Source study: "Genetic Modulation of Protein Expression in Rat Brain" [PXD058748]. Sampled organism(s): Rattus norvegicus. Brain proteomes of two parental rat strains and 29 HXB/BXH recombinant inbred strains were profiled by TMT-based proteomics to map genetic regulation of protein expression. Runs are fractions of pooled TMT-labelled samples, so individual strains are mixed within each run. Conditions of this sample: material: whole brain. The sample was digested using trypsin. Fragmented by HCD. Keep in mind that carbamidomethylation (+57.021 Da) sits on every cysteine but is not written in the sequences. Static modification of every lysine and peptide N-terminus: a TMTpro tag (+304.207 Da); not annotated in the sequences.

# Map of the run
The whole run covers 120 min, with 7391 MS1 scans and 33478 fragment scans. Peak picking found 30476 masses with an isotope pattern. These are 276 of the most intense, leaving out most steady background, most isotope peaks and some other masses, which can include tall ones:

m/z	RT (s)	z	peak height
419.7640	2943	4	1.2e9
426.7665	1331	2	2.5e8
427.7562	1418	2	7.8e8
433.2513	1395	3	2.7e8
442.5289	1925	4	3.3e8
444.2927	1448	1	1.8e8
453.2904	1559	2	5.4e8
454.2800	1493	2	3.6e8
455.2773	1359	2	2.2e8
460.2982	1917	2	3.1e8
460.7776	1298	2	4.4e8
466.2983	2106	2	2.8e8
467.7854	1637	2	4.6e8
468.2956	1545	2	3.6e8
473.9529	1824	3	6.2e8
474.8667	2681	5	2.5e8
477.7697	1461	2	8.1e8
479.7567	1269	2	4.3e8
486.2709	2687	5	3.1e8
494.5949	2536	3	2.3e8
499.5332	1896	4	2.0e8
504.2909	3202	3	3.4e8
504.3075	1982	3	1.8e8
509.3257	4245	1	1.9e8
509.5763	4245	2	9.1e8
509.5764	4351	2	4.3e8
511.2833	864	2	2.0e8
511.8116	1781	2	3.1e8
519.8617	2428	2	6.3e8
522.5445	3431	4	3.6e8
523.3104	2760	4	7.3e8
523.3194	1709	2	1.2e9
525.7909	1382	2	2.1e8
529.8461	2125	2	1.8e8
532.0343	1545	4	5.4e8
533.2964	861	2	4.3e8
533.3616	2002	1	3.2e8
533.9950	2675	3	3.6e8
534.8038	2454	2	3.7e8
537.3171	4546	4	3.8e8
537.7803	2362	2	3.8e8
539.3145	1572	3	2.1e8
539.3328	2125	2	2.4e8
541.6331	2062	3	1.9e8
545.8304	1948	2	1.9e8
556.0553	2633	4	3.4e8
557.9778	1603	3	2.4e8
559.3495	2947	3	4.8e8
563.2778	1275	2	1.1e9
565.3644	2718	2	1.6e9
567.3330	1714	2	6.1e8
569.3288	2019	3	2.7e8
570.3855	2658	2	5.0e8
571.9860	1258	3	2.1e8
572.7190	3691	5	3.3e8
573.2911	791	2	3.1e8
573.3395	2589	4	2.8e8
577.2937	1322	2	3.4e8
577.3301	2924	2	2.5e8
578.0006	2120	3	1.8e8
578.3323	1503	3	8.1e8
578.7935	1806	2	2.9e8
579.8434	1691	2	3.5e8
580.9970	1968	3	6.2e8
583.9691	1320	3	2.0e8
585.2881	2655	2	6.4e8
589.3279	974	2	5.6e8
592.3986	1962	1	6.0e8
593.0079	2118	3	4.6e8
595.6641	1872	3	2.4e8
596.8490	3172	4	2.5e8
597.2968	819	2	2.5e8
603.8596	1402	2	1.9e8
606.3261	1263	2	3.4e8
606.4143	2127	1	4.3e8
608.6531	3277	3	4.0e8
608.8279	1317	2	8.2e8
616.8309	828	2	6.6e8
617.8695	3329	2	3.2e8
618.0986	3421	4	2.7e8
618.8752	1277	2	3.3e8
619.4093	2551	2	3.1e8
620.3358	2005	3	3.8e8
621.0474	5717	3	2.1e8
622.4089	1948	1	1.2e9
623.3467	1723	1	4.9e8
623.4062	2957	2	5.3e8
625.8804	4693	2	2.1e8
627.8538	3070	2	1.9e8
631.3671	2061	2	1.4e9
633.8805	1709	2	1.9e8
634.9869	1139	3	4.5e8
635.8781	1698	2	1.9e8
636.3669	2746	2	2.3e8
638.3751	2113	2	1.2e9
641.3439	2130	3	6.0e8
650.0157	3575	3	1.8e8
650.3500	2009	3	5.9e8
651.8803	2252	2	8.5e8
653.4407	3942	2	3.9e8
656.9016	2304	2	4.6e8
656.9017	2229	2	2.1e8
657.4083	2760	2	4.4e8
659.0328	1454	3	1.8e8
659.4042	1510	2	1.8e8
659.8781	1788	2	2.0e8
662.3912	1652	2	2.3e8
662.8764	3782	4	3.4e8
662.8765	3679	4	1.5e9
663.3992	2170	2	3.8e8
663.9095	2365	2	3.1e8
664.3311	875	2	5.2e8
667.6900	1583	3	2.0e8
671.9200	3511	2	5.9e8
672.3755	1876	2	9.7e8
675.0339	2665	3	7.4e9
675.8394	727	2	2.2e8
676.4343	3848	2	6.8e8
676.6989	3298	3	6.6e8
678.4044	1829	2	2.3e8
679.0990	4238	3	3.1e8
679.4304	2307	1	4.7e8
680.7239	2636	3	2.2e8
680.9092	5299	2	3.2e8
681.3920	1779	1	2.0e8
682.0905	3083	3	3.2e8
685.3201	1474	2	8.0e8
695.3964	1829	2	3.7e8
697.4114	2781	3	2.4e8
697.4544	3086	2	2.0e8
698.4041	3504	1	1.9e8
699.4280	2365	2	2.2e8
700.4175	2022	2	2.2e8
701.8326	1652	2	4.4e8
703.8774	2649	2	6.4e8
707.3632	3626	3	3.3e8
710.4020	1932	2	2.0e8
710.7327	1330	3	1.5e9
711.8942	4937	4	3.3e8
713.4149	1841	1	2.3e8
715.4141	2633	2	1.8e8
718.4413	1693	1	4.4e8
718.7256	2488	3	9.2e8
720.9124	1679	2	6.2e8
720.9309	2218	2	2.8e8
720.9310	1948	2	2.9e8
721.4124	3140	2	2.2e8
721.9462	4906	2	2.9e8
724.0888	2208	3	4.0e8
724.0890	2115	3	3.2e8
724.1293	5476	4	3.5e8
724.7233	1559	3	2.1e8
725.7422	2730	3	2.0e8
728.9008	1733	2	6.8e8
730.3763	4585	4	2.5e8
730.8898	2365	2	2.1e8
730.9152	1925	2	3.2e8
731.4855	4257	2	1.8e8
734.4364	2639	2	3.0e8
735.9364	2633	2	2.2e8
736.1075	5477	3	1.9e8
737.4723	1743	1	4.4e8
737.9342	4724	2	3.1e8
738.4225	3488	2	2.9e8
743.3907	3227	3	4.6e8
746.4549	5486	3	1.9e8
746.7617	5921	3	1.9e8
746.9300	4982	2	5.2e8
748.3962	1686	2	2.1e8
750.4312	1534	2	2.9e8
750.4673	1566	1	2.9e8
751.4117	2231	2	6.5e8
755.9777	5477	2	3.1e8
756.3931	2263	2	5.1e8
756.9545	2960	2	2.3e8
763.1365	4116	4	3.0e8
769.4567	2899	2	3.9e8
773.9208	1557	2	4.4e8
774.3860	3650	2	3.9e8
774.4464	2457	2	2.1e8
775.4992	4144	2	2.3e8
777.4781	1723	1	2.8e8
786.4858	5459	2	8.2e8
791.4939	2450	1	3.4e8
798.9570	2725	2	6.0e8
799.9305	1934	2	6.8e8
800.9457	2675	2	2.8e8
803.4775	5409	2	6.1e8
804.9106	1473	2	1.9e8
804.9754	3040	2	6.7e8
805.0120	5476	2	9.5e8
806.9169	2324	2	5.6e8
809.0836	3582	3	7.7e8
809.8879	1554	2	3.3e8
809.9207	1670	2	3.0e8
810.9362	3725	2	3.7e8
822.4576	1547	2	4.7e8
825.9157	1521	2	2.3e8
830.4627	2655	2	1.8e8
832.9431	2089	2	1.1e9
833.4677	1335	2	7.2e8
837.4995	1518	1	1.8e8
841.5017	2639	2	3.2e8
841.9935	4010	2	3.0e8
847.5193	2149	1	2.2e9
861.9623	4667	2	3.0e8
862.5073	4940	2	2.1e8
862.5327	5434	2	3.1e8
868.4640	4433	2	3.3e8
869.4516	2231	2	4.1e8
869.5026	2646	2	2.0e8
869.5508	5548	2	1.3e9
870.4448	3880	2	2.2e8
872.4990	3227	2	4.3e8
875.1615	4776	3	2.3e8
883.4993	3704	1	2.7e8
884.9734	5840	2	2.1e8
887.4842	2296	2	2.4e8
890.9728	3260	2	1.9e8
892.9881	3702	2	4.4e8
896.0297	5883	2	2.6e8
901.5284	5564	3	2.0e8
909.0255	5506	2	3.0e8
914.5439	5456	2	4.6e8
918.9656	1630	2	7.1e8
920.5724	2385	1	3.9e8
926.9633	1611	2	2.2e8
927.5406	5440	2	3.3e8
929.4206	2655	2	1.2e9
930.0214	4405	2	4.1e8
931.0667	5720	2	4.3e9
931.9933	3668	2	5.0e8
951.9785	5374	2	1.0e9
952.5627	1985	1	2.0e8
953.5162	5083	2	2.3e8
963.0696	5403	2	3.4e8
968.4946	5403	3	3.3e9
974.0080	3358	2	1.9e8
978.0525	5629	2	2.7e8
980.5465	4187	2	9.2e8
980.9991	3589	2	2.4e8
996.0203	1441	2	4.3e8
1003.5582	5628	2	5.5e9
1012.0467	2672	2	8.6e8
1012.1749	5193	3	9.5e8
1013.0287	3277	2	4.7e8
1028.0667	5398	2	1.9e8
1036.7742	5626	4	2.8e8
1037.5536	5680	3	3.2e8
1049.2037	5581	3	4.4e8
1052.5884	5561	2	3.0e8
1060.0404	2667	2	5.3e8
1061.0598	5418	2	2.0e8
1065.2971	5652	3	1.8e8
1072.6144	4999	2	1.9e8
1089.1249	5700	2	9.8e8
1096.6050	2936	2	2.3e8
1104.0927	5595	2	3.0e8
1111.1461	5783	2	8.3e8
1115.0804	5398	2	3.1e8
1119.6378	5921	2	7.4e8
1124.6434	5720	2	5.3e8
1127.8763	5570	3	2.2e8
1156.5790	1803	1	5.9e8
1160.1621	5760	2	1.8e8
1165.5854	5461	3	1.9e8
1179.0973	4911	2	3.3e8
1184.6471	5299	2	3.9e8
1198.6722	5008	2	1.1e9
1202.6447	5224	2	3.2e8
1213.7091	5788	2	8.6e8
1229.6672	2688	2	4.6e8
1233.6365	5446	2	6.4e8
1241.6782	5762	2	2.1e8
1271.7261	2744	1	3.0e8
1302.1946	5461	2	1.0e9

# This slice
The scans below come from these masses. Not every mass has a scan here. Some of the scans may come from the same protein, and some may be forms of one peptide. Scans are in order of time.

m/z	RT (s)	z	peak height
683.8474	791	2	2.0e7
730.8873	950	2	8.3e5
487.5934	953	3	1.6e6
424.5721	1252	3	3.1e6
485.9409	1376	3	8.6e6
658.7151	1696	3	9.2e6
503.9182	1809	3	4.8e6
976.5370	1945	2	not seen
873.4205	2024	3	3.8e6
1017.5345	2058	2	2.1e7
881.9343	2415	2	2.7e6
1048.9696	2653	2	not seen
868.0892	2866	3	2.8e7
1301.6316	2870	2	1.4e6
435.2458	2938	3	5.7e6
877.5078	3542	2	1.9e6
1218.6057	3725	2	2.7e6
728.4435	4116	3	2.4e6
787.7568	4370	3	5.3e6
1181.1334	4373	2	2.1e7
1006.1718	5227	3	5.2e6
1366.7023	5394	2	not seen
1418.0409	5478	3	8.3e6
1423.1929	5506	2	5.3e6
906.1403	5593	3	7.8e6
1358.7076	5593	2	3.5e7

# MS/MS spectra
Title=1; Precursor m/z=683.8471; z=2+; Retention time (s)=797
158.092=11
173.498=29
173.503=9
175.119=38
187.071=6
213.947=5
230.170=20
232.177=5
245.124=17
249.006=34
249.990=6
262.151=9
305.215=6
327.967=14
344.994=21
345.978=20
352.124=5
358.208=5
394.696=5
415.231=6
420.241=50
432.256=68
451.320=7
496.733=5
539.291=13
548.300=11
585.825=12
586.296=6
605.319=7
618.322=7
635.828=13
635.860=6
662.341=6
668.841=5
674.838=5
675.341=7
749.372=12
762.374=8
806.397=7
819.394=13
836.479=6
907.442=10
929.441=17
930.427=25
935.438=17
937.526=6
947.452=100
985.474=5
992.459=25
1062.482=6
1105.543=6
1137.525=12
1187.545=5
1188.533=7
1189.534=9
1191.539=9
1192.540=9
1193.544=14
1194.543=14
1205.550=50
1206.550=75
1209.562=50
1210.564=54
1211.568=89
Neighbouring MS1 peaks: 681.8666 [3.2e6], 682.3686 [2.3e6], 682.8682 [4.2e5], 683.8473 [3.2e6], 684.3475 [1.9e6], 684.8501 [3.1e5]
Ranked matches:
1. DQGGSGEGLSR (0.99)
From: Microtubule-associated protein 2 (Map2, P15146)
Peak labels: 158.092 y1-NH3, 175.119 y1, 187.071 internal GE, 245.124 y2-NH3, 262.151 y2, 305.215 cleaved tag, 358.208 y3-NH3, 415.231 y4-NH3, 420.241 b1, 432.256 y4, 548.300 b2, 605.319 b3, 618.322 y6, 662.341 b4, 674.838 p-H2O(2+), 675.341 p-H2O(2+) M+1, 749.372 b5, 762.374 y8, 806.397 b6, 819.394 y9, 907.442 a7, 929.441 y10-H2O, 930.427 y10-NH3, 935.438 b7, 947.452 y10, 992.459 b8, 1105.543 b9

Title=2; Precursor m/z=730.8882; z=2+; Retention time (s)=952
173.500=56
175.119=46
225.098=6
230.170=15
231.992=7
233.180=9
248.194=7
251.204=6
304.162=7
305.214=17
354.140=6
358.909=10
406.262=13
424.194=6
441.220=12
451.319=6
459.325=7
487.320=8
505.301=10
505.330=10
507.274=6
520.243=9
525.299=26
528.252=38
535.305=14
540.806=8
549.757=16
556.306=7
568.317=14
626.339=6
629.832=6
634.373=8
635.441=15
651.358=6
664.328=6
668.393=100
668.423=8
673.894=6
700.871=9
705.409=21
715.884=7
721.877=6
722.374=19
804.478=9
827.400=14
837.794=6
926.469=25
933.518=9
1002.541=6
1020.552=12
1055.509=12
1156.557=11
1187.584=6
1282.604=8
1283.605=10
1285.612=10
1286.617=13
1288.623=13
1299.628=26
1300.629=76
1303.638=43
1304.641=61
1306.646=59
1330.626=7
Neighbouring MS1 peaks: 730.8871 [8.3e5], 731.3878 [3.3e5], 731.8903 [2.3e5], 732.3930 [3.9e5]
Ranked matches:
1. TEVAVESHER (0.99)
From: tRNA-dihydrouridine(47) synthase [NAD(P)(+)]-like (Dus3l, Q3KRC5)
Peak labels: 175.119 y1, 304.162 y2, 305.214 cleaved tag, 354.140 internal ESH, 406.262 b1, 424.194 y3-NH3, 441.220 y3, 528.252 y4, 535.305 b2, 634.373 b3, 705.409 b4, 721.877 p-H2O(2+), 722.374 p-NH3(2+), 804.478 b5, 827.400 y7, 926.469 y8, 933.518 b6, 1002.541 b7-H2O, 1020.552 b7, 1055.509 y9

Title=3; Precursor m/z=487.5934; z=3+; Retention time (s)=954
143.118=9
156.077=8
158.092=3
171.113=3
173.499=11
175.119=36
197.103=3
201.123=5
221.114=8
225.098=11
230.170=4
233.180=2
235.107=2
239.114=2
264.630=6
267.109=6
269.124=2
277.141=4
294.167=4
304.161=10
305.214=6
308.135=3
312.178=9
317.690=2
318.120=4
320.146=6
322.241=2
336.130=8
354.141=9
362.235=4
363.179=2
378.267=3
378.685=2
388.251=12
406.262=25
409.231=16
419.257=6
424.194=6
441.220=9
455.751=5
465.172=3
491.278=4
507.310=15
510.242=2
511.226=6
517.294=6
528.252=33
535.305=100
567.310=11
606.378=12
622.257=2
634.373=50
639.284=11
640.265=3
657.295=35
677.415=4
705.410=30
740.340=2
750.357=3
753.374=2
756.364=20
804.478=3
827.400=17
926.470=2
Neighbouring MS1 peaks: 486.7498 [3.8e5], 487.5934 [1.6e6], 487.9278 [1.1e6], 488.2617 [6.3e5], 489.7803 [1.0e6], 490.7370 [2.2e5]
The same neutral mass as scan 2, at another charge and at about the same time. Recurring here: scan 2's b4, b5, y1, y2, y3, y4, y7 and y8.
Ranked matches:
1. TEVAVESHER (0.99)
From: tRNA-dihydrouridine(47) synthase [NAD(P)(+)]-like (Dus3l, Q3KRC5)
Peak labels: 143.118 internal VA-CO, 158.092 y1-NH3, 171.113 internal VA, 175.119 y1, 197.103 internal SH-CO, 221.114 y3(2+), 225.098 internal SH, 239.114 internal HE-CO, 264.630 y4(2+), 267.109 internal HE, 304.161 y2, 305.214 cleaved tag, 320.146 y5-H2O(2+), 336.130 internal ESH-H2O, 354.141 internal ESH, 378.267 a1, 378.685 y6(2+), 406.262 b1, 424.194 y3-NH3, 441.220 y3, 507.310 a2, 510.242 y4-H2O, 511.226 y4-NH3, 517.294 b2-H2O, 528.252 y4, 535.305 b2, 606.378 a3, 634.373 b3, 639.284 y5-H2O, 640.265 y5-NH3, 657.295 y5, 677.415 a4, 705.410 b4, 756.364 y6, 804.478 b5, 827.400 y7, 926.470 y8

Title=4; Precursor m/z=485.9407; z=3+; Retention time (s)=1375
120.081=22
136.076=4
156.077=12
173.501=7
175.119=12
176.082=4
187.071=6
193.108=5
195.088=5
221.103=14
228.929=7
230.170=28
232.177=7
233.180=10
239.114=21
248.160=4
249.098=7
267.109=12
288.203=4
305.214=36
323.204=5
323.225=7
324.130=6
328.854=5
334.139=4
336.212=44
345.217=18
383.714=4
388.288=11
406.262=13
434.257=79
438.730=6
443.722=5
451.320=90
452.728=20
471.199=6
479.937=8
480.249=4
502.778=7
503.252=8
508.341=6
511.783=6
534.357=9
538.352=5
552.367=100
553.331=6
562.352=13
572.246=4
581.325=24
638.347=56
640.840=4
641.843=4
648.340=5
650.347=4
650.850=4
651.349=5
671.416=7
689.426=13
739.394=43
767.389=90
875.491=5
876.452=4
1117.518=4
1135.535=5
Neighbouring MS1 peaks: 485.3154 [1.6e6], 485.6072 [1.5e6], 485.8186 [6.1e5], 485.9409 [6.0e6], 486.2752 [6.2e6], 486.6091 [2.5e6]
Ranked matches:
1. EFGEHTK (0.99)
From: 85/88 kDa calcium-independent phospholipase A2 (Pla2g6, P97570)
Peak labels: 120.081 imm F, 187.071 internal GE, 221.103 internal HT-H2O, 239.114 internal HT, 249.098 internal EH-H2O, 267.109 internal EH, 305.214 cleaved tag, 324.130 internal GEH, 334.139 internal FGE, 336.212 y3-H2O(2+), 345.217 y3(2+), 406.262 a1, 434.257 b1, 443.722 b5-H2O(2+), 451.320 y1, 452.728 b5(2+), 471.199 internal FGEH, 479.937 p-H2O(3+), 502.778 y6-H2O(2+), 503.252 b6(2+), 511.783 y6(2+), 534.357 y2-H2O, 552.367 y2, 553.331 a2, 581.325 b2, 638.347 b3, 671.416 y3-H2O, 689.426 y3, 739.394 a4, 767.389 b4, 875.491 y5

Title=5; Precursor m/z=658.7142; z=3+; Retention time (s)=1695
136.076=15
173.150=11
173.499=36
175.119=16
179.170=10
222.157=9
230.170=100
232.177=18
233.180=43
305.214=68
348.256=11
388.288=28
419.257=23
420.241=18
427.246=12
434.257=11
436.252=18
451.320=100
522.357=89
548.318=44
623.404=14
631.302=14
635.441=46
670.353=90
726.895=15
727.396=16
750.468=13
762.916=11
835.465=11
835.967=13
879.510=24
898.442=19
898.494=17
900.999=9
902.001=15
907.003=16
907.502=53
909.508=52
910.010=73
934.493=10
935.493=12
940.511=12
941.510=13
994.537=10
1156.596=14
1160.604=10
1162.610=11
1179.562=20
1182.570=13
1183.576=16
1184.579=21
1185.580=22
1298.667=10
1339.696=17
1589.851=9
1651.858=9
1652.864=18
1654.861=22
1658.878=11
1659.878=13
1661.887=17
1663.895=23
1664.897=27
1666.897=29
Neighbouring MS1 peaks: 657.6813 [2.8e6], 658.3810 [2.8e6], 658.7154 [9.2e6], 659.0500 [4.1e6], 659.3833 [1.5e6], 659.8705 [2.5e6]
Ranked matches:
1. NKEDEDIAK (0.99)
From: Signal transducing adapter molecule 2 (Stam2, Q5XHY7)
Peak labels: 305.214 cleaved tag, 419.257 b1, 451.320 y1, 522.357 y2, 548.318 b4(2+), 635.441 y3, 670.353 b6(2+), 726.895 b7(2+), 727.396 b7(2+) M+1, 750.468 y4, 879.510 y5, 994.537 y6, 1339.696 b6

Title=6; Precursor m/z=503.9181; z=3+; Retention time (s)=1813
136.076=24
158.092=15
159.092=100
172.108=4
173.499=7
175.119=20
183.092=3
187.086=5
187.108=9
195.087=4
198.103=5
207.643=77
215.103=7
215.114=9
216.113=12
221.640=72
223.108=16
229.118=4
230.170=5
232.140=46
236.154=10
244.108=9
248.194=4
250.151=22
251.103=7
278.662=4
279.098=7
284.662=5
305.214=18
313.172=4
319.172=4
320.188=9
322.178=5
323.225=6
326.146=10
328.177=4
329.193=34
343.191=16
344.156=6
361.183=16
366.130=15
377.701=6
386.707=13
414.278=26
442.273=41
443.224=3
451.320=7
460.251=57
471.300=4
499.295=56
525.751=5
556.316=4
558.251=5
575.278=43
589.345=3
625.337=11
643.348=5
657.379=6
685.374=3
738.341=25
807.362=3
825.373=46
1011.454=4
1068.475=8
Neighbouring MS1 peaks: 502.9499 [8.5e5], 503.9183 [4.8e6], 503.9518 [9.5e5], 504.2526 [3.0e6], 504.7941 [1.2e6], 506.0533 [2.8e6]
Ranked matches:
1. HGWSYDVEGR (0.99)
From: NADH dehydrogenase [ubiquinone] iron-sulfur protein 4, mitochondrial (Ndufs4, Q5XIF3)
Peak labels: 136.076 imm Y, 158.092 y1-NH3, 159.092 imm W, 175.119 y1, 187.108 internal DV-CO, 215.103 internal DV, 215.114 y2-NH3, 216.113 internal GW-CO, 221.640 b1(2+), 223.108 internal SY-CO, 229.118 internal VE, 232.140 y2, 244.108 internal GW, 250.151 b2(2+), 251.103 internal SY, 279.098 internal YD, 305.214 cleaved tag, 343.191 b3(2+), 344.156 y3-NH3, 361.183 y3, 366.130 internal SYD, 377.701 b4-H2O(2+), 386.707 b4(2+), 414.278 a1, 442.273 b1, 443.224 y4-NH3, 460.251 y4, 471.300 a2, 499.295 b2, 525.751 b6(2+), 558.251 y5-NH3, 575.278 y5, 657.379 a3, 685.374 b3, 738.341 y6, 807.362 y7-H2O, 825.373 y7, 1011.454 y8, 1068.475 y9

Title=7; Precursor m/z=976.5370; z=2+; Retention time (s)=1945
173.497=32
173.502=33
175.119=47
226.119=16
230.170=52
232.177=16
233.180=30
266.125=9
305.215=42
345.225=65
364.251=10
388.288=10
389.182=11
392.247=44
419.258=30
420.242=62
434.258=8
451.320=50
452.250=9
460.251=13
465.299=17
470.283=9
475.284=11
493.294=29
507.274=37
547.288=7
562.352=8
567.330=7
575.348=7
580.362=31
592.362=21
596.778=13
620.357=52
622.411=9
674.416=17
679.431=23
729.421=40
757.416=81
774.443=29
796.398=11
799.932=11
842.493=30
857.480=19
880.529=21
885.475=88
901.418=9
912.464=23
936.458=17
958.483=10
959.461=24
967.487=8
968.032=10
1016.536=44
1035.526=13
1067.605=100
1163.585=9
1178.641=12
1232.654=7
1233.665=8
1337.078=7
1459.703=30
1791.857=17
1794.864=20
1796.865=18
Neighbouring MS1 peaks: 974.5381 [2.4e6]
Ranked matches:
1. DSLHQPQYVEK (0.99)
From: ubiquitinyl hydrolase 1 (Usp9x, A0A0G2K2C7)
Peak labels: 226.119 internal QP, 266.125 internal HQ, 305.215 cleaved tag, 389.182 internal PQY, 392.247 a1, 420.242 b1, 451.320 y1, 507.274 b2, 547.288 b7-NH3(2+), 562.352 y2-H2O, 580.362 y2, 592.362 a3, 620.357 b3, 679.431 y3, 729.421 a4, 757.416 b4, 842.493 y4, 857.480 a5, 885.475 b5, 968.032 p-NH3(2+), 1067.605 y6, 1178.641 y7-NH3

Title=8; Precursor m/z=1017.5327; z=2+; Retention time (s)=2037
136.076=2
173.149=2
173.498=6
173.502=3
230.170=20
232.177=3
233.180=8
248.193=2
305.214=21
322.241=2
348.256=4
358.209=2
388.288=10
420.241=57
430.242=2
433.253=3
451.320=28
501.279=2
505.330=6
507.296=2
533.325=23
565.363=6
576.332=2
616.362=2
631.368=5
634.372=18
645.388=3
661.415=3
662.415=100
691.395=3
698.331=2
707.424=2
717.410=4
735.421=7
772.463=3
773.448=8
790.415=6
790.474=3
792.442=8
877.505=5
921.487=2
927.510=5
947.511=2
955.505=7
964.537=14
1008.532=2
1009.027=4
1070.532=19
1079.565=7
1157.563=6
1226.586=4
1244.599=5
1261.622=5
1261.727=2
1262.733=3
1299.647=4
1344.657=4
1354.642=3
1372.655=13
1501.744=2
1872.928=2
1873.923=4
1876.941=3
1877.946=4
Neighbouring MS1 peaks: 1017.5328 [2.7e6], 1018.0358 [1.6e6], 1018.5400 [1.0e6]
Ranked matches:
1. DITTGYDSSQPNK (0.99)
From: RCG40012, isoform CRA_a (Pgm2l1, A6I6M0)
Peak labels: 136.076 imm Y, 305.214 cleaved tag, 420.241 b1, 451.320 y1, 505.330 a2, 533.325 b2, 565.363 y2, 616.362 b3-H2O, 634.372 b3, 645.388 y3-NH3, 662.415 y3, 707.424 a4, 717.410 b4-H2O, 735.421 b4, 772.463 y4-H2O, 773.448 y4-NH3, 790.474 y4, 792.442 b5, 877.505 y5, 927.510 a6, 947.511 y6-NH3, 955.505 b6, 964.537 y6, 1008.532 p-H2O(2+), 1009.027 p-NH3(2+), 1070.532 b7, 1079.565 y7, 1157.563 b8, 1226.586 b9-H2O, 1244.599 b9, 1299.647 y9, 1344.657 a10, 1354.642 b10-H2O, 1372.655 b10, 1501.744 y11

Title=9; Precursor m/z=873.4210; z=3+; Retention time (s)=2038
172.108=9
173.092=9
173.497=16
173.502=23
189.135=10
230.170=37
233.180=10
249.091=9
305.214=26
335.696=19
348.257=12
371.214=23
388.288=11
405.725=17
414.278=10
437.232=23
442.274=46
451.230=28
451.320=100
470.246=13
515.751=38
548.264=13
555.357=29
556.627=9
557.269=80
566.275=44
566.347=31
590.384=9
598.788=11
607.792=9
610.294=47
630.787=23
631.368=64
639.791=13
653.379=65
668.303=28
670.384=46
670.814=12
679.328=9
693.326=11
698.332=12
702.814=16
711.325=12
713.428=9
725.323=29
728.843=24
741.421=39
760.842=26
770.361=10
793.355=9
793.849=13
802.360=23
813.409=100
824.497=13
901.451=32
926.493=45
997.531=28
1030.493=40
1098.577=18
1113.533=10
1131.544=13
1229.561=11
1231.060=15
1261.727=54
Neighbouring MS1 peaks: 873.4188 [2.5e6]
Ranked matches:
1. HLDACETM[Oxidation]GNATAICSDK (0.99)
From: Plasma membrane calcium-transporting ATPase 2 (Atp2b2, P11506) (or a close relative)
Peak labels: 173.092 internal AT, 249.091 internal TM[Oxidation], 305.214 cleaved tag, 335.696 b3(2+), 371.214 b4(2+), 414.278 a1, 442.274 b1, 451.230 b5(2+), 451.320 y1, 515.751 b6(2+), 555.357 b2, 557.269 b7-H2O(2+), 566.275 b7(2+), 566.347 y2, 630.787 b8-H2O(2+), 639.791 b8(2+), 653.379 y3, 668.303 b9(2+), 670.384 b3, 713.428 a4, 725.323 b10(2+), 741.421 b4, 760.842 b11(2+), 802.360 b12-H2O(2+), 813.409 y4, 901.451 b5, 926.493 y5, 997.531 y6, 1030.493 b6, 1098.577 y7, 1113.533 b7-H2O, 1131.544 b7

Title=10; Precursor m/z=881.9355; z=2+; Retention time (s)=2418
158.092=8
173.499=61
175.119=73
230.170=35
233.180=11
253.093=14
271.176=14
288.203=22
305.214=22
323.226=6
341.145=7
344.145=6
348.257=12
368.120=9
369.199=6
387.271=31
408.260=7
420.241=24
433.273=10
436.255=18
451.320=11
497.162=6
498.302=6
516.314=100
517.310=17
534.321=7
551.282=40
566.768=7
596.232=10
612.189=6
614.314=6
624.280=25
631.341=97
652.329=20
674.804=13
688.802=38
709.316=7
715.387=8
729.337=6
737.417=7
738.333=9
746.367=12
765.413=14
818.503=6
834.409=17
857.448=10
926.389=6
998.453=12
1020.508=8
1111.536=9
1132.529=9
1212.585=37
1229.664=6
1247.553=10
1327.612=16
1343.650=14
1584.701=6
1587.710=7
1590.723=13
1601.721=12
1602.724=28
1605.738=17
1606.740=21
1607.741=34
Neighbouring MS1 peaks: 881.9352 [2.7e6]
Ranked matches:
1. MDTIDHDDEVIR (0.99)
From: ubiquitinyl hydrolase 1 (Usp9x, A0A0G2K2C7)
Peak labels: 158.092 y1-NH3, 175.119 y1, 253.093 internal DH, 271.176 y2-NH3, 288.203 y2, 305.214 cleaved tag, 344.145 internal DEV, 368.120 internal DHD, 387.271 y3, 408.260 a1, 436.255 b1, 497.162 internal HDDE, 498.302 y4-H2O, 516.314 y4, 551.282 b2, 566.768 b7(2+), 614.314 y5-NH3, 624.280 b8(2+), 631.341 y5, 652.329 b3, 688.802 b9(2+), 729.337 y6-NH3, 737.417 a4, 738.333 b10(2+), 746.367 y6, 765.413 b4, 998.453 y8, 1111.536 y9, 1132.529 b7, 1212.585 y10, 1247.553 b8, 1327.612 y11

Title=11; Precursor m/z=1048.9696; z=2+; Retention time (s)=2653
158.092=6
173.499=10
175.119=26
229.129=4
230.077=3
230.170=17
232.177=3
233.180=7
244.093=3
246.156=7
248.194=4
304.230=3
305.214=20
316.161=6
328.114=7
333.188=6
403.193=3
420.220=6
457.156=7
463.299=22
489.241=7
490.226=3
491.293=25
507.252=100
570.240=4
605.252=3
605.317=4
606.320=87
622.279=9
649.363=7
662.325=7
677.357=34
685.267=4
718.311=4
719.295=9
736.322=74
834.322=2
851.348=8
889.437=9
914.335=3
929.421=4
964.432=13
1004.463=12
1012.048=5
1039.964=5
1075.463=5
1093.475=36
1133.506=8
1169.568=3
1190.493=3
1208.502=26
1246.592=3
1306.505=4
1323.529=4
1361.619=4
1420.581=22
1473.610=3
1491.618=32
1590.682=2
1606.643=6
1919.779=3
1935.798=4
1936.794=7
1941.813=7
Ranked matches:
1. WDAPDDELDNDSSSAR (0.99)
From: Spectrin beta chain (LOC314251, A6HCB4)
Peak labels: 158.092 y1-NH3, 175.119 y1, 229.129 y2-NH3, 230.077 internal DN, 246.156 y2, 305.214 cleaved tag, 316.161 y3-NH3, 328.114 internal PDD, 333.188 y3, 403.193 y4-NH3, 420.220 y4, 457.156 internal PDDE, 463.299 a1, 489.241 y5-H2O, 490.226 y5-NH3, 491.293 b1, 507.252 y5, 570.240 internal PDDEL, 605.252 y6-NH3, 606.320 b2, 622.279 y6, 649.363 a3, 677.357 b3, 685.267 internal PDDELD, 718.311 y7-H2O, 719.295 y7-NH3, 736.322 y7, 834.322 y8-NH3, 851.348 y8, 889.437 b5, 964.432 y9, 1004.463 b6, 1039.964 p-H2O(2+), 1075.463 y10-H2O, 1093.475 y10, 1133.506 b7, 1190.493 y11-H2O, 1208.502 y11, 1246.592 b8, 1306.505 y12-NH3, 1323.529 y12, 1361.619 b9, 1420.581 y13, 1473.610 y14-H2O, 1491.618 y14, 1590.682 b11, 1606.643 y15

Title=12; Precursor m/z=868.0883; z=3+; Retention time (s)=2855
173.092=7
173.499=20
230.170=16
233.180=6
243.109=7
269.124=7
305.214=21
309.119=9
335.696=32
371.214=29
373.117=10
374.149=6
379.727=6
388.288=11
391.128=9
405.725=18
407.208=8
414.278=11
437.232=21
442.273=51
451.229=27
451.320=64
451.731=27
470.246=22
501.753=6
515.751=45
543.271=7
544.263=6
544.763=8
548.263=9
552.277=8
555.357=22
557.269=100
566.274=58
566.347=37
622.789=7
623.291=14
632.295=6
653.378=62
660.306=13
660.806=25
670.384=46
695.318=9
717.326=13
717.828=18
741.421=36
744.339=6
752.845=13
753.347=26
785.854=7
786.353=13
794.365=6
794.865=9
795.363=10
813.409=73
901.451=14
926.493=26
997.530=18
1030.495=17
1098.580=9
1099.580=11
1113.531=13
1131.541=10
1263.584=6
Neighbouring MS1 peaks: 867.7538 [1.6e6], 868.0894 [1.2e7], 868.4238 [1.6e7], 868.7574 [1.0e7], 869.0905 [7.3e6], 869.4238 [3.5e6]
Compared with scan 9, this peptide measures about 16.00 Da lighter. Recurring here: scan 9's b7(2+), y1, y2, y3, y4, y5, y6 and y7. Shifted by that mass, divided by the ion's charge: that scan's b9(2+) to 660.306, b10(2+) to 717.326, b11(2+) to 752.845.
Ranked matches:
1. HLDACETMGNATAICSDK (0.99)
From: Plasma membrane calcium-transporting ATPase 2 (Atp2b2, P11506) (or a close relative)
Peak labels: 173.092 internal AT, 243.109 internal GNA, 305.214 cleaved tag, 335.696 b3(2+), 371.214 b4(2+), 373.117 internal CET-H2O, 374.149 internal MGNA, 391.128 internal CET, 407.208 y4(2+), 414.278 a1, 442.273 b1, 451.229 b5(2+), 451.320 y1, 451.731 b5(2+) M+1, 515.751 b6(2+), 555.357 b2, 557.269 b7-H2O(2+), 566.274 b7(2+), 566.347 y2, 622.789 b8-H2O(2+), 653.378 y3, 660.306 b9(2+), 670.384 b3, 717.326 b10(2+), 717.828 b10(2+) M+1, 741.421 b4, 744.339 b11-NH3(2+), 752.845 b11(2+), 794.365 b12-H2O(2+), 794.865 b12-H2O(2+) M+1, 795.363 b12-H2O(2+) M+2, 813.409 y4, 901.451 b5, 926.493 y5, 997.530 y6, 1030.495 b6, 1098.580 y7, 1099.580 y7 M+1, 1113.531 b7-H2O, 1131.541 b7

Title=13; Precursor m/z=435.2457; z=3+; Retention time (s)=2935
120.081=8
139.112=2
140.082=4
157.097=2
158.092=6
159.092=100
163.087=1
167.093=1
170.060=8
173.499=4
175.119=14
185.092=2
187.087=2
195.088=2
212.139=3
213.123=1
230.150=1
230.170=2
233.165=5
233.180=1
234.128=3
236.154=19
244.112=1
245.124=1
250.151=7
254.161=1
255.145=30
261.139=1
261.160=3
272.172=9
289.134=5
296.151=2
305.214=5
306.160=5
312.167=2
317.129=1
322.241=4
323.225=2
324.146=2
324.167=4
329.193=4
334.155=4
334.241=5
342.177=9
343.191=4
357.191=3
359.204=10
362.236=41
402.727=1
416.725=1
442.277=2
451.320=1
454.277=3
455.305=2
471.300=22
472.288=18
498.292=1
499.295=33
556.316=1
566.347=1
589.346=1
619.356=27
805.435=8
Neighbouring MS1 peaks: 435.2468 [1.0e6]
Ranked matches:
1. GHWFLSPR (0.99)
From: Phytanoyl-CoA hydroxylase-interacting protein-like (Phyhipl, Q6AYN4) (or a close relative)
Peak labels: 120.081 imm F, 157.097 internal SP-CO, 158.092 y1-NH3, 159.092 imm W, 175.119 y1, 185.092 internal SP, 233.165 internal FL-CO, 250.151 b2(2+), 254.161 y2-H2O, 255.145 y2-NH3, 261.160 internal FL, 272.172 y2, 296.151 internal HW-CO, 305.214 cleaved tag, 306.160 internal WF-CO, 324.146 internal HW, 334.155 internal WF, 334.241 a1, 342.177 y3-NH3, 343.191 b3(2+), 359.204 y3, 362.236 b1, 416.725 b4(2+), 454.277 y4-H2O, 471.300 a2, 472.288 y4, 499.295 b2, 619.356 y5, 805.435 y6

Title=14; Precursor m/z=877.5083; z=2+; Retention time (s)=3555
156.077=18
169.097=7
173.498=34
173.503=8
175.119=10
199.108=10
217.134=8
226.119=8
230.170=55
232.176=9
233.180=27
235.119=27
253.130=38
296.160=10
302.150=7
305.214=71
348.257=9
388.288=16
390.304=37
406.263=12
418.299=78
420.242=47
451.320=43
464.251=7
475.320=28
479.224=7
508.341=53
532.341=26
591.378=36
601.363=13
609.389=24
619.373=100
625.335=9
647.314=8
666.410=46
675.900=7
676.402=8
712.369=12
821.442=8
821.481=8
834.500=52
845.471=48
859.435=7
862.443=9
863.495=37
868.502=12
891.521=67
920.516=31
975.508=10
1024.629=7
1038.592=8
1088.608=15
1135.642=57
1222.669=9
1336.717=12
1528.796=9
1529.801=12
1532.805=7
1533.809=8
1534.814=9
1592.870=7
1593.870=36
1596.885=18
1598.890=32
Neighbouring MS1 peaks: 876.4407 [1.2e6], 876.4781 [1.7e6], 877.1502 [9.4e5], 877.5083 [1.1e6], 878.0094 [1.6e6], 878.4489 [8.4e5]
Ranked matches:
1. LGGSPFGPAGTGK (0.99)
From: Cytoplasmic dynein 1 heavy chain 1 (Dync1h1, P38650)
Peak labels: 169.097 internal PA, 226.119 internal GPA, 302.150 internal PFG, 305.214 cleaved tag, 390.304 a1, 418.299 b1, 451.320 y1, 475.320 b2, 508.341 y2, 532.341 b3, 591.378 y3-H2O, 601.363 b4-H2O, 609.389 y3, 619.373 b4, 666.410 y4, 834.500 y6, 863.495 b6, 868.502 p-H2O(2+), 891.521 y7, 920.516 b7, 1038.592 y8, 1088.608 b9, 1135.642 y9, 1222.669 y10, 1336.717 y12

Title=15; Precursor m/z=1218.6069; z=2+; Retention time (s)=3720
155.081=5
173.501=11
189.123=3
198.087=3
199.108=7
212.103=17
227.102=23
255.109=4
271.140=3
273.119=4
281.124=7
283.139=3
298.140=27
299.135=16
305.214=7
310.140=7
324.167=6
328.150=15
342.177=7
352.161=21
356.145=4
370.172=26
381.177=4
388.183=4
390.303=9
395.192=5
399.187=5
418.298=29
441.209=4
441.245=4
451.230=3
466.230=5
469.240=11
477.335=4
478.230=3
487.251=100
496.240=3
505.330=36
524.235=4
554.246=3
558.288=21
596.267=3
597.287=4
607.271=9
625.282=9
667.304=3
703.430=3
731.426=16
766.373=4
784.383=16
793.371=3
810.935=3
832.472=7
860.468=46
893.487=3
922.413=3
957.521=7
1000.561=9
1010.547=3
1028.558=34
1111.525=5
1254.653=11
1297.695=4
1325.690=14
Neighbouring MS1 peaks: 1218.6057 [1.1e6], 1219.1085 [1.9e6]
Ranked matches:
1. LSPEEPAPEAPETPEAPGGSAV (0.99)
From: TSC22 domain family protein 3 (Tsc22d3, Q9EQZ1)
Peak labels: 155.081 internal PG, 189.123 y2, 199.108 internal TP, 212.103 internal PGG, 227.102 internal PE, 273.119 internal GGSA, 283.139 internal APGG, 298.140 internal EPA, 299.135 internal PGGS, 305.214 cleaved tag, 310.140 internal PET-H2O, 328.150 internal PET, 356.145 internal PEE, 370.172 internal PGGSA, 390.303 a1, 395.192 internal EPAP, 399.187 internal APET, 418.298 b1, 466.230 internal PAPEA, 469.240 y6-H2O, 477.335 a2, 487.251 y6, 505.330 b2, 524.235 internal PEEPA, 554.246 internal PETPE, 558.288 y7, 625.282 internal PEAPET, 703.430 a4, 731.426 b4, 766.373 y9-H2O, 784.383 y9, 832.472 a5, 860.468 b5, 957.521 b6, 1000.561 a7, 1010.547 b7-H2O, 1028.558 b7, 1111.525 y12, 1254.653 b9, 1297.695 a10, 1325.690 b10

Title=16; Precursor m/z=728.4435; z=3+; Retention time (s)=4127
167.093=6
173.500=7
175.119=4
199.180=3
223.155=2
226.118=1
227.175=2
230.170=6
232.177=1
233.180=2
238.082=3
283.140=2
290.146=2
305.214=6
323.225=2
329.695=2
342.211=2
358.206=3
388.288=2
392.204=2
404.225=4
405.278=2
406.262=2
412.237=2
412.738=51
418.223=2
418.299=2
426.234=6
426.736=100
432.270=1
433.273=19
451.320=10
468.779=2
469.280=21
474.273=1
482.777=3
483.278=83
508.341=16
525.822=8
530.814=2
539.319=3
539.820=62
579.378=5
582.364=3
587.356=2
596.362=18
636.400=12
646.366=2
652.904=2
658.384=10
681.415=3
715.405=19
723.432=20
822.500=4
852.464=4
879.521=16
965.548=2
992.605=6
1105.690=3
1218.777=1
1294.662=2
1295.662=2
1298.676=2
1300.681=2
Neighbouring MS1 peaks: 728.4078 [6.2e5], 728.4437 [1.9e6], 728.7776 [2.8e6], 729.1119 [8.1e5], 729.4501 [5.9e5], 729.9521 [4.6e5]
Ranked matches:
1. QPQGHLLLIGVSGAGK (0.99)
From: Cytoplasmic dynein 1 heavy chain 1 (Dync1h1, P38650)
Peak labels: 199.180 internal LL-CO, 226.118 internal PQ, 227.175 internal LL, 283.140 internal PQG, 305.214 cleaved tag, 405.278 a1, 418.223 b5-NH3(2+), 426.736 b5(2+), 433.273 b1, 451.320 y1, 474.273 b6-H2O(2+), 483.278 b6(2+), 508.341 y2, 530.814 b7-H2O(2+), 539.820 b7(2+), 579.378 y3, 587.356 b8-H2O(2+), 596.362 b8(2+), 636.400 y4, 646.366 internal PQGHLL, 652.904 b9(2+), 658.384 b3, 681.415 b10(2+), 715.405 b4, 723.432 y5, 822.500 y6, 852.464 b5, 879.521 y7, 965.548 b6, 992.605 y8, 1105.690 y9, 1218.777 y10

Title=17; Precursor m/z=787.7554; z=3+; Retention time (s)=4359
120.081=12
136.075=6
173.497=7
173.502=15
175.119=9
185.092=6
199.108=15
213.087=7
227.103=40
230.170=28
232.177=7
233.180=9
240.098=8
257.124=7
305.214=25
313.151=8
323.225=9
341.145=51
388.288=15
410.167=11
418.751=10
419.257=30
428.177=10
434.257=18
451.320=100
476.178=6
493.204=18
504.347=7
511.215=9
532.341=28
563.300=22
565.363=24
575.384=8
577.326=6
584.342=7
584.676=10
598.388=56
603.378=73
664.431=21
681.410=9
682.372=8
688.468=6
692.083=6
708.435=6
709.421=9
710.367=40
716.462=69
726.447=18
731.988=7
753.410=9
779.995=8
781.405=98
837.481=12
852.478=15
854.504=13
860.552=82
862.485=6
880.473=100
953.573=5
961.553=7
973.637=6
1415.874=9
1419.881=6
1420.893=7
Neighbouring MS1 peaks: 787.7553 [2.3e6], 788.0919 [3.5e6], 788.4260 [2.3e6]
Ranked matches:
1. EEFAVPENSTVQQFK (0.99)
From: Ubiquilin 2 (Ubqln2, D4AA63)
Peak labels: 120.081 imm F, 305.214 cleaved tag, 341.145 internal PEN, 428.177 internal PENS, 434.257 b1, 451.320 y1, 563.300 b2, 598.388 y2, 682.372 a3, 708.435 y3-H2O, 709.421 y3-NH3, 710.367 b3, 726.447 y3, 753.410 a4, 781.405 b4, 837.481 y4-NH3, 852.478 a5, 854.504 y4, 880.473 b5, 953.573 y5

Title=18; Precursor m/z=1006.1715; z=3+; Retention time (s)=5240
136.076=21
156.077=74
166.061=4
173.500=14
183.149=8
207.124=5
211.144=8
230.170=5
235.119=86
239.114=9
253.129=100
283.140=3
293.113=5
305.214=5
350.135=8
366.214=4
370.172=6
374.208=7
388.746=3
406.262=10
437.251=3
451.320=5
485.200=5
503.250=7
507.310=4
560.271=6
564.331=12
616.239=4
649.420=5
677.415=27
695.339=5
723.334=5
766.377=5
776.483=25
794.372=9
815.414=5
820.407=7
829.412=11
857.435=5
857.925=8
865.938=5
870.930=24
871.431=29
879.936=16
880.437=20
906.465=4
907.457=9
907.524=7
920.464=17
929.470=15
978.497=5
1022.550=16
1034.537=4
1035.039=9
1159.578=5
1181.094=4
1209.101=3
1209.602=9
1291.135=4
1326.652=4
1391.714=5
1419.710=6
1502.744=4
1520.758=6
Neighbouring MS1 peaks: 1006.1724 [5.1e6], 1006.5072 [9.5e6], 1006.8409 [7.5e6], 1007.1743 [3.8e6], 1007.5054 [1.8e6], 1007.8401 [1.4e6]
Ranked matches:
1. HPCEDIFGVQLEGAFPDTM[Oxidation]TK (0.60)
From: tRNA-dihydrouridine(47) synthase [NAD(P)(+)]-like (Dus3l, Q3KRC5), if the peptide is right
Peak labels: 451.320 y1, 820.407 y12-H2O(2+), 829.412 y12(2+), 907.457 y14(2+), 1159.578 y7

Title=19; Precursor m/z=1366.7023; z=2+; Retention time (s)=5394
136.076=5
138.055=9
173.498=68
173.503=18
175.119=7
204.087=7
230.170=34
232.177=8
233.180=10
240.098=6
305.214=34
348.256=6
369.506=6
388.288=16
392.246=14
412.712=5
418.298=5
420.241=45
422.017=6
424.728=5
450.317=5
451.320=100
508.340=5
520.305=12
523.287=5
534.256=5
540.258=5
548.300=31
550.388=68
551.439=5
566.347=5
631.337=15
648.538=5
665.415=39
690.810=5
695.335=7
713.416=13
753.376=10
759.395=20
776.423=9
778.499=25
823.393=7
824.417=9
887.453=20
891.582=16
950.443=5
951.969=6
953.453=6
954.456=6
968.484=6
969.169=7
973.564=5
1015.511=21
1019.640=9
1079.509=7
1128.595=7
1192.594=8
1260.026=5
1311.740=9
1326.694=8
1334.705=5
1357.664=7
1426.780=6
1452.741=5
Ranked matches:
1. DQM[Oxidation]QQQLNDYEQLLDVK (0.99)
From: Lamin-B1 (Lmnb1, P70615)
Peak labels: 136.076 imm Y, 305.214 cleaved tag, 392.246 a1, 420.241 b1, 451.320 y1, 520.305 a2, 534.256 internal YEQL, 548.300 b2, 550.388 y2, 631.337 b3-CH4SO, 665.415 y3, 695.335 b3, 759.395 b4-CH4SO, 778.499 y4, 823.393 b4, 887.453 b5-CH4SO, 891.582 y5, 1015.511 b6-CH4SO, 1019.640 y6, 1079.509 b6, 1128.595 b7-CH4SO, 1192.594 b7, 1311.740 y8, 1334.705 p-CH4SO(2+), 1357.664 b9-CH4SO, 1426.780 y9

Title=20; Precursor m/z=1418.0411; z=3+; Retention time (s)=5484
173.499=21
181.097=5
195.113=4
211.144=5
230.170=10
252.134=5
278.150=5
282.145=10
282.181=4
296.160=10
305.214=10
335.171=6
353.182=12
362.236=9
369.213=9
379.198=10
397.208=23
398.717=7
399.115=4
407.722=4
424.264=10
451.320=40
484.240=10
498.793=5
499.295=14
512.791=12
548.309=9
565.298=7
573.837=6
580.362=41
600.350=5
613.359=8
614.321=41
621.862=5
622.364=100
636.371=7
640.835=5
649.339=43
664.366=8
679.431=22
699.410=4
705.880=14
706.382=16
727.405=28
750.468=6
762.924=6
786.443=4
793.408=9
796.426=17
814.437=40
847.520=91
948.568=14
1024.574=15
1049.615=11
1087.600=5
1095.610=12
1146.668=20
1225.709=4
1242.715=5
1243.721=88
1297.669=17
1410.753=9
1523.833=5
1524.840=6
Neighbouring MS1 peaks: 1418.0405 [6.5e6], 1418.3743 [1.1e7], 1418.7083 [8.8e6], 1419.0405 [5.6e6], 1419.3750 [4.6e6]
Ranked matches:
1. GHDLSPLASDILTNTSGSMDEGDDYLPPTTPAVEK (0.99)
From: Microtubule-associated protein 2 (Map2, P15146)
Peak labels: 195.113 internal PP, 211.144 internal PL, 278.150 internal PPT-H2O, 282.181 internal PLA, 296.160 internal PPT, 305.214 cleaved tag, 362.236 b1, 369.213 internal SPLA, 397.208 internal PPTT, 398.717 b5-H2O(2+), 407.722 b5(2+), 424.264 y5(2+), 451.320 y1, 484.240 internal PLASD, 499.295 b2, 512.791 b7(2+), 548.309 b8(2+), 565.298 internal PPTTPA, 573.837 y8(2+), 580.362 y2, 613.359 y9-H2O(2+), 614.321 b3, 622.364 y9(2+), 649.339 b10(2+), 679.431 y3, 699.410 a4, 705.880 b11(2+), 706.382 b11(2+) M+1, 727.405 b4, 750.468 y4, 786.443 a5, 796.426 b5-H2O, 814.437 b5, 847.520 y5, 948.568 y6, 1024.574 b7, 1049.615 y7, 1095.610 b8, 1146.668 y8, 1225.709 y9-H2O, 1243.721 y9, 1297.669 b10, 1410.753 b11, 1523.833 b12, 1524.840 b12 M+1

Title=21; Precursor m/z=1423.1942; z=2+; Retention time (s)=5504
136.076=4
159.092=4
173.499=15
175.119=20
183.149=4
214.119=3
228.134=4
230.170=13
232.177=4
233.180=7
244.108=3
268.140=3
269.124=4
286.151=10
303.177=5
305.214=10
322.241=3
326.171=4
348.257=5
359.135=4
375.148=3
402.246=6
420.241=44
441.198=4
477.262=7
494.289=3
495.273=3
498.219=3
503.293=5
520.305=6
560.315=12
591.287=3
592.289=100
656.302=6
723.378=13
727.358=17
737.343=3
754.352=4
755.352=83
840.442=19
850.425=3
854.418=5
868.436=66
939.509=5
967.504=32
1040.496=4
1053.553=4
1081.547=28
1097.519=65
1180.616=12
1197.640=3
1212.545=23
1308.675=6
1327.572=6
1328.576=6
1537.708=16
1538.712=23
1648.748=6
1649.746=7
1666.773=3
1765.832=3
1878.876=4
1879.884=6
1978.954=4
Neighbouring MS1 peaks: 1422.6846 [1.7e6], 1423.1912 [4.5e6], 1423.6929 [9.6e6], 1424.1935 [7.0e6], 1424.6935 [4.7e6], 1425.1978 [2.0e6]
Ranked matches:
1. DGDYIVNVQPIDDGWMYGTVQR (0.99)
From: Lasp-2 (Nebl, A6JM82)
Peak labels: 136.076 imm Y, 159.092 imm W, 175.119 y1, 214.119 internal VN, 228.134 internal VQ, 244.108 internal GW, 286.151 y2-NH3, 303.177 y2, 305.214 cleaved tag, 326.171 internal PID, 359.135 internal DGW, 375.148 internal GWM, 402.246 y3, 420.241 b1, 441.198 internal PIDD, 477.262 b2, 498.219 internal PIDDG, 503.293 y4, 560.315 y5, 592.289 b3, 723.378 y6, 727.358 a4, 737.343 b4-H2O, 755.352 b4, 840.442 a5, 850.425 b5-H2O, 854.418 y7, 868.436 b5, 939.509 a6, 967.504 b6, 1040.496 y8, 1053.553 a7, 1081.547 b7, 1097.519 y9, 1180.616 b8, 1212.545 y10, 1308.675 b9, 1327.572 y11, 1328.576 y11 M+1, 1537.708 y13, 1538.712 y13 M+1, 1648.748 y14-NH3, 1649.746 y14-NH3 M+1, 1878.876 y16, 1879.884 y16 M+1

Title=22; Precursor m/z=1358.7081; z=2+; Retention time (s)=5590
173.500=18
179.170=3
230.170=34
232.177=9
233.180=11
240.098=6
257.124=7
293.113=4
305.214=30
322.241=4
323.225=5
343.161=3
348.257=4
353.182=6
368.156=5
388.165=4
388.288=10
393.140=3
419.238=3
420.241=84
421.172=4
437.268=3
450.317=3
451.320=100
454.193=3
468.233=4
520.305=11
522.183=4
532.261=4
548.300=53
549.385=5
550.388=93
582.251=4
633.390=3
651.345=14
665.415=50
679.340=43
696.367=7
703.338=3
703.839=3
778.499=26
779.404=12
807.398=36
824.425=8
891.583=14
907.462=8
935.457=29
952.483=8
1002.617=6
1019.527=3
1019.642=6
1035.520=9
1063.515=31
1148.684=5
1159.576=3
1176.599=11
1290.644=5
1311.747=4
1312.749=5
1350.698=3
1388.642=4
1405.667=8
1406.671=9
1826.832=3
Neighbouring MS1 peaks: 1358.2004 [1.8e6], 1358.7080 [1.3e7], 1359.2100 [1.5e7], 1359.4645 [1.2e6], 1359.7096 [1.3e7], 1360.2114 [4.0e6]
Compared with scan 19, this peptide measures about 15.99 Da lighter. Recurring here: scan 19's b2, y1, y2, y3, y4, y5, y6 and y8. Moved by the same mass: that scan's b3 to 679.340, b4 to 807.398, b6 to 1063.515, b7 to 1176.599.
Ranked matches:
1. DQMQQQLNDYEQLLDVK (0.99)
From: Lamin-B1 (Lmnb1, P70615)
Peak labels: 257.124 internal QQ, 293.113 internal YE, 305.214 cleaved tag, 343.161 internal LND, 388.165 internal QMQ, 393.140 internal NDY, 420.241 b1, 421.172 internal YEQ, 451.320 y1, 520.305 a2, 522.183 internal NDYE, 548.300 b2, 550.388 y2, 651.345 a3, 665.415 y3, 679.340 b3, 778.499 y4, 779.404 a4, 807.398 b4, 891.583 y5, 907.462 a5, 935.457 b5, 1002.617 y6-NH3, 1019.642 y6, 1035.520 a6, 1063.515 b6, 1148.684 y7, 1159.576 b7-NH3, 1176.599 b7, 1290.644 b8, 1311.747 y8, 1312.749 y8 M+1, 1388.642 b9-NH3, 1405.667 b9, 1406.671 b9 M+1

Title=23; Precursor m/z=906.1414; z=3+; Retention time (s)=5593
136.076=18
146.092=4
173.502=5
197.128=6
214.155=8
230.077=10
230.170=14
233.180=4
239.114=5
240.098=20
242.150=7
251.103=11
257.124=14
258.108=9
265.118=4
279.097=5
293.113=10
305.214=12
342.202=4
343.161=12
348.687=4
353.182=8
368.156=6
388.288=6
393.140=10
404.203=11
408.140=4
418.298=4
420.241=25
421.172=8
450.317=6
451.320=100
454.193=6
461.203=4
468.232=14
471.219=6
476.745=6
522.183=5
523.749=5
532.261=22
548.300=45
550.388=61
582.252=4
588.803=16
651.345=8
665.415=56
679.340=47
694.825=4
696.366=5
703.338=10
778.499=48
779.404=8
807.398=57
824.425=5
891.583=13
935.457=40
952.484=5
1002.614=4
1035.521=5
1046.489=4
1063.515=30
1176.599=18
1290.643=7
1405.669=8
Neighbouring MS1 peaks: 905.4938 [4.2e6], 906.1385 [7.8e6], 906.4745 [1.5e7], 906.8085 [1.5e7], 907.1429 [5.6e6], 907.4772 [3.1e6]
The same neutral mass as scan 22, in a different charge state and at about the same time. Recurring here: that scan's b7, b8, b9, y1, y2, y3, y4 and y5.
Ranked matches:
1. DQMQQQLNDYEQLLDVK (0.99)
From: Lamin-B1 (Lmnb1, P70615)
Peak labels: 136.076 imm Y, 214.155 internal QL-CO, 230.077 internal ND, 240.098 internal EQ-H2O, 242.150 internal QL, 251.103 internal DY-CO, 257.124 internal QQ, 258.108 internal EQ, 265.118 internal YE-CO, 279.097 internal DY, 293.113 internal YE, 305.214 cleaved tag, 342.202 internal LLD, 343.161 internal LND, 393.140 internal NDY, 408.140 internal DYE, 420.241 b1, 421.172 internal YEQ, 451.320 y1, 471.219 internal QLND, 522.183 internal NDYE, 548.300 b2, 550.388 y2, 651.345 a3, 665.415 y3, 679.340 b3, 778.499 y4, 779.404 a4, 807.398 b4, 891.583 y5, 935.457 b5, 1002.614 y6-NH3, 1035.521 a6, 1046.489 b6-NH3, 1063.515 b6, 1176.599 b7, 1290.643 b8, 1405.669 b9

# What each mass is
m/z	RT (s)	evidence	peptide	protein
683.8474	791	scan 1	DQGGSGEGLSR	Map2
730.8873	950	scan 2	TEVAVESHER	Dus3l
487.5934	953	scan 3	TEVAVESHER	Dus3l
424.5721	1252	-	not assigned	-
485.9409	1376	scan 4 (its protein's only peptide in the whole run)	EFGEHTK	Pla2g6 (rests on one peptide)
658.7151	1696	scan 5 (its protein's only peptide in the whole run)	NKEDEDIAK	Stam2 (rests on one peptide)
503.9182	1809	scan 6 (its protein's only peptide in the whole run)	HGWSYDVEGR	Ndufs4 (rests on one peptide)
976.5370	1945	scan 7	DSLHQPQYVEK	Usp9x
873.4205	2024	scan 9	HLDACETM[Oxidation]GNATAICSDK	Atp2b2 (or a close relative)
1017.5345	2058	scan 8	DITTGYDSSQPNK	Pgm2l1
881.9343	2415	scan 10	MDTIDHDDEVIR	Usp9x
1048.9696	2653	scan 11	WDAPDDELDNDSSSAR	Spectrin beta chain (A6HCB4)
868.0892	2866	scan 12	HLDACETMGNATAICSDK	Atp2b2 (or a close relative)
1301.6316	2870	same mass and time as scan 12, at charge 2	HLDACETMGNATAICSDK	Atp2b2 (or a close relative)
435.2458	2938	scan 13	GHWFLSPR	Phyhipl (or a close relative)
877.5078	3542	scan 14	LGGSPFGPAGTGK	Dync1h1
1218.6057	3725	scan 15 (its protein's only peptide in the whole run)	LSPEEPAPEAPETPEAPGGSAV	Tsc22d3 (rests on one peptide)
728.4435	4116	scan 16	QPQGHLLLIGVSGAGK	Dync1h1
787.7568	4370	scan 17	EEFAVPENSTVQQFK	Ubqln2
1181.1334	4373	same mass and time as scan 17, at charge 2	EEFAVPENSTVQQFK	Ubqln2
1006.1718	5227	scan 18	HPCEDIFGVQLEGAFPDTM[Oxidation]TK (uncertain)	Dus3l, if the peptide is right
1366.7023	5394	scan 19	DQM[Oxidation]QQQLNDYEQLLDVK	Lmnb1
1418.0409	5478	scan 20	GHDLSPLASDILTNTSGSMDEGDDYLPPTTPAVEK	Map2
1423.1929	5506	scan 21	DGDYIVNVQPIDDGWMYGTVQR	Nebl
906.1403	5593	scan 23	DQMQQQLNDYEQLLDVK	Lmnb1
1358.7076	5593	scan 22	DQMQQQLNDYEQLLDVK	Lmnb1

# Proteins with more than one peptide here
- Scans 1 and 20: 2 peptides of Microtubule-associated protein 2 (Map2, P15146). These scans cover residues 33-43 and 724-758 of its 1861 residues.
- Scans 7 and 10: 2 peptides of ubiquitinyl hydrolase 1 (Usp9x, A0A0G2K2C7). These scans cover residues 402-412 and 1961-1972 of its 2559 residues.
- Scans 14 and 16: 2 peptides of Cytoplasmic dynein 1 heavy chain 1 (Dync1h1, P38650). These scans cover residues 1898-1910 and 2926-2941 of its 4644 residues.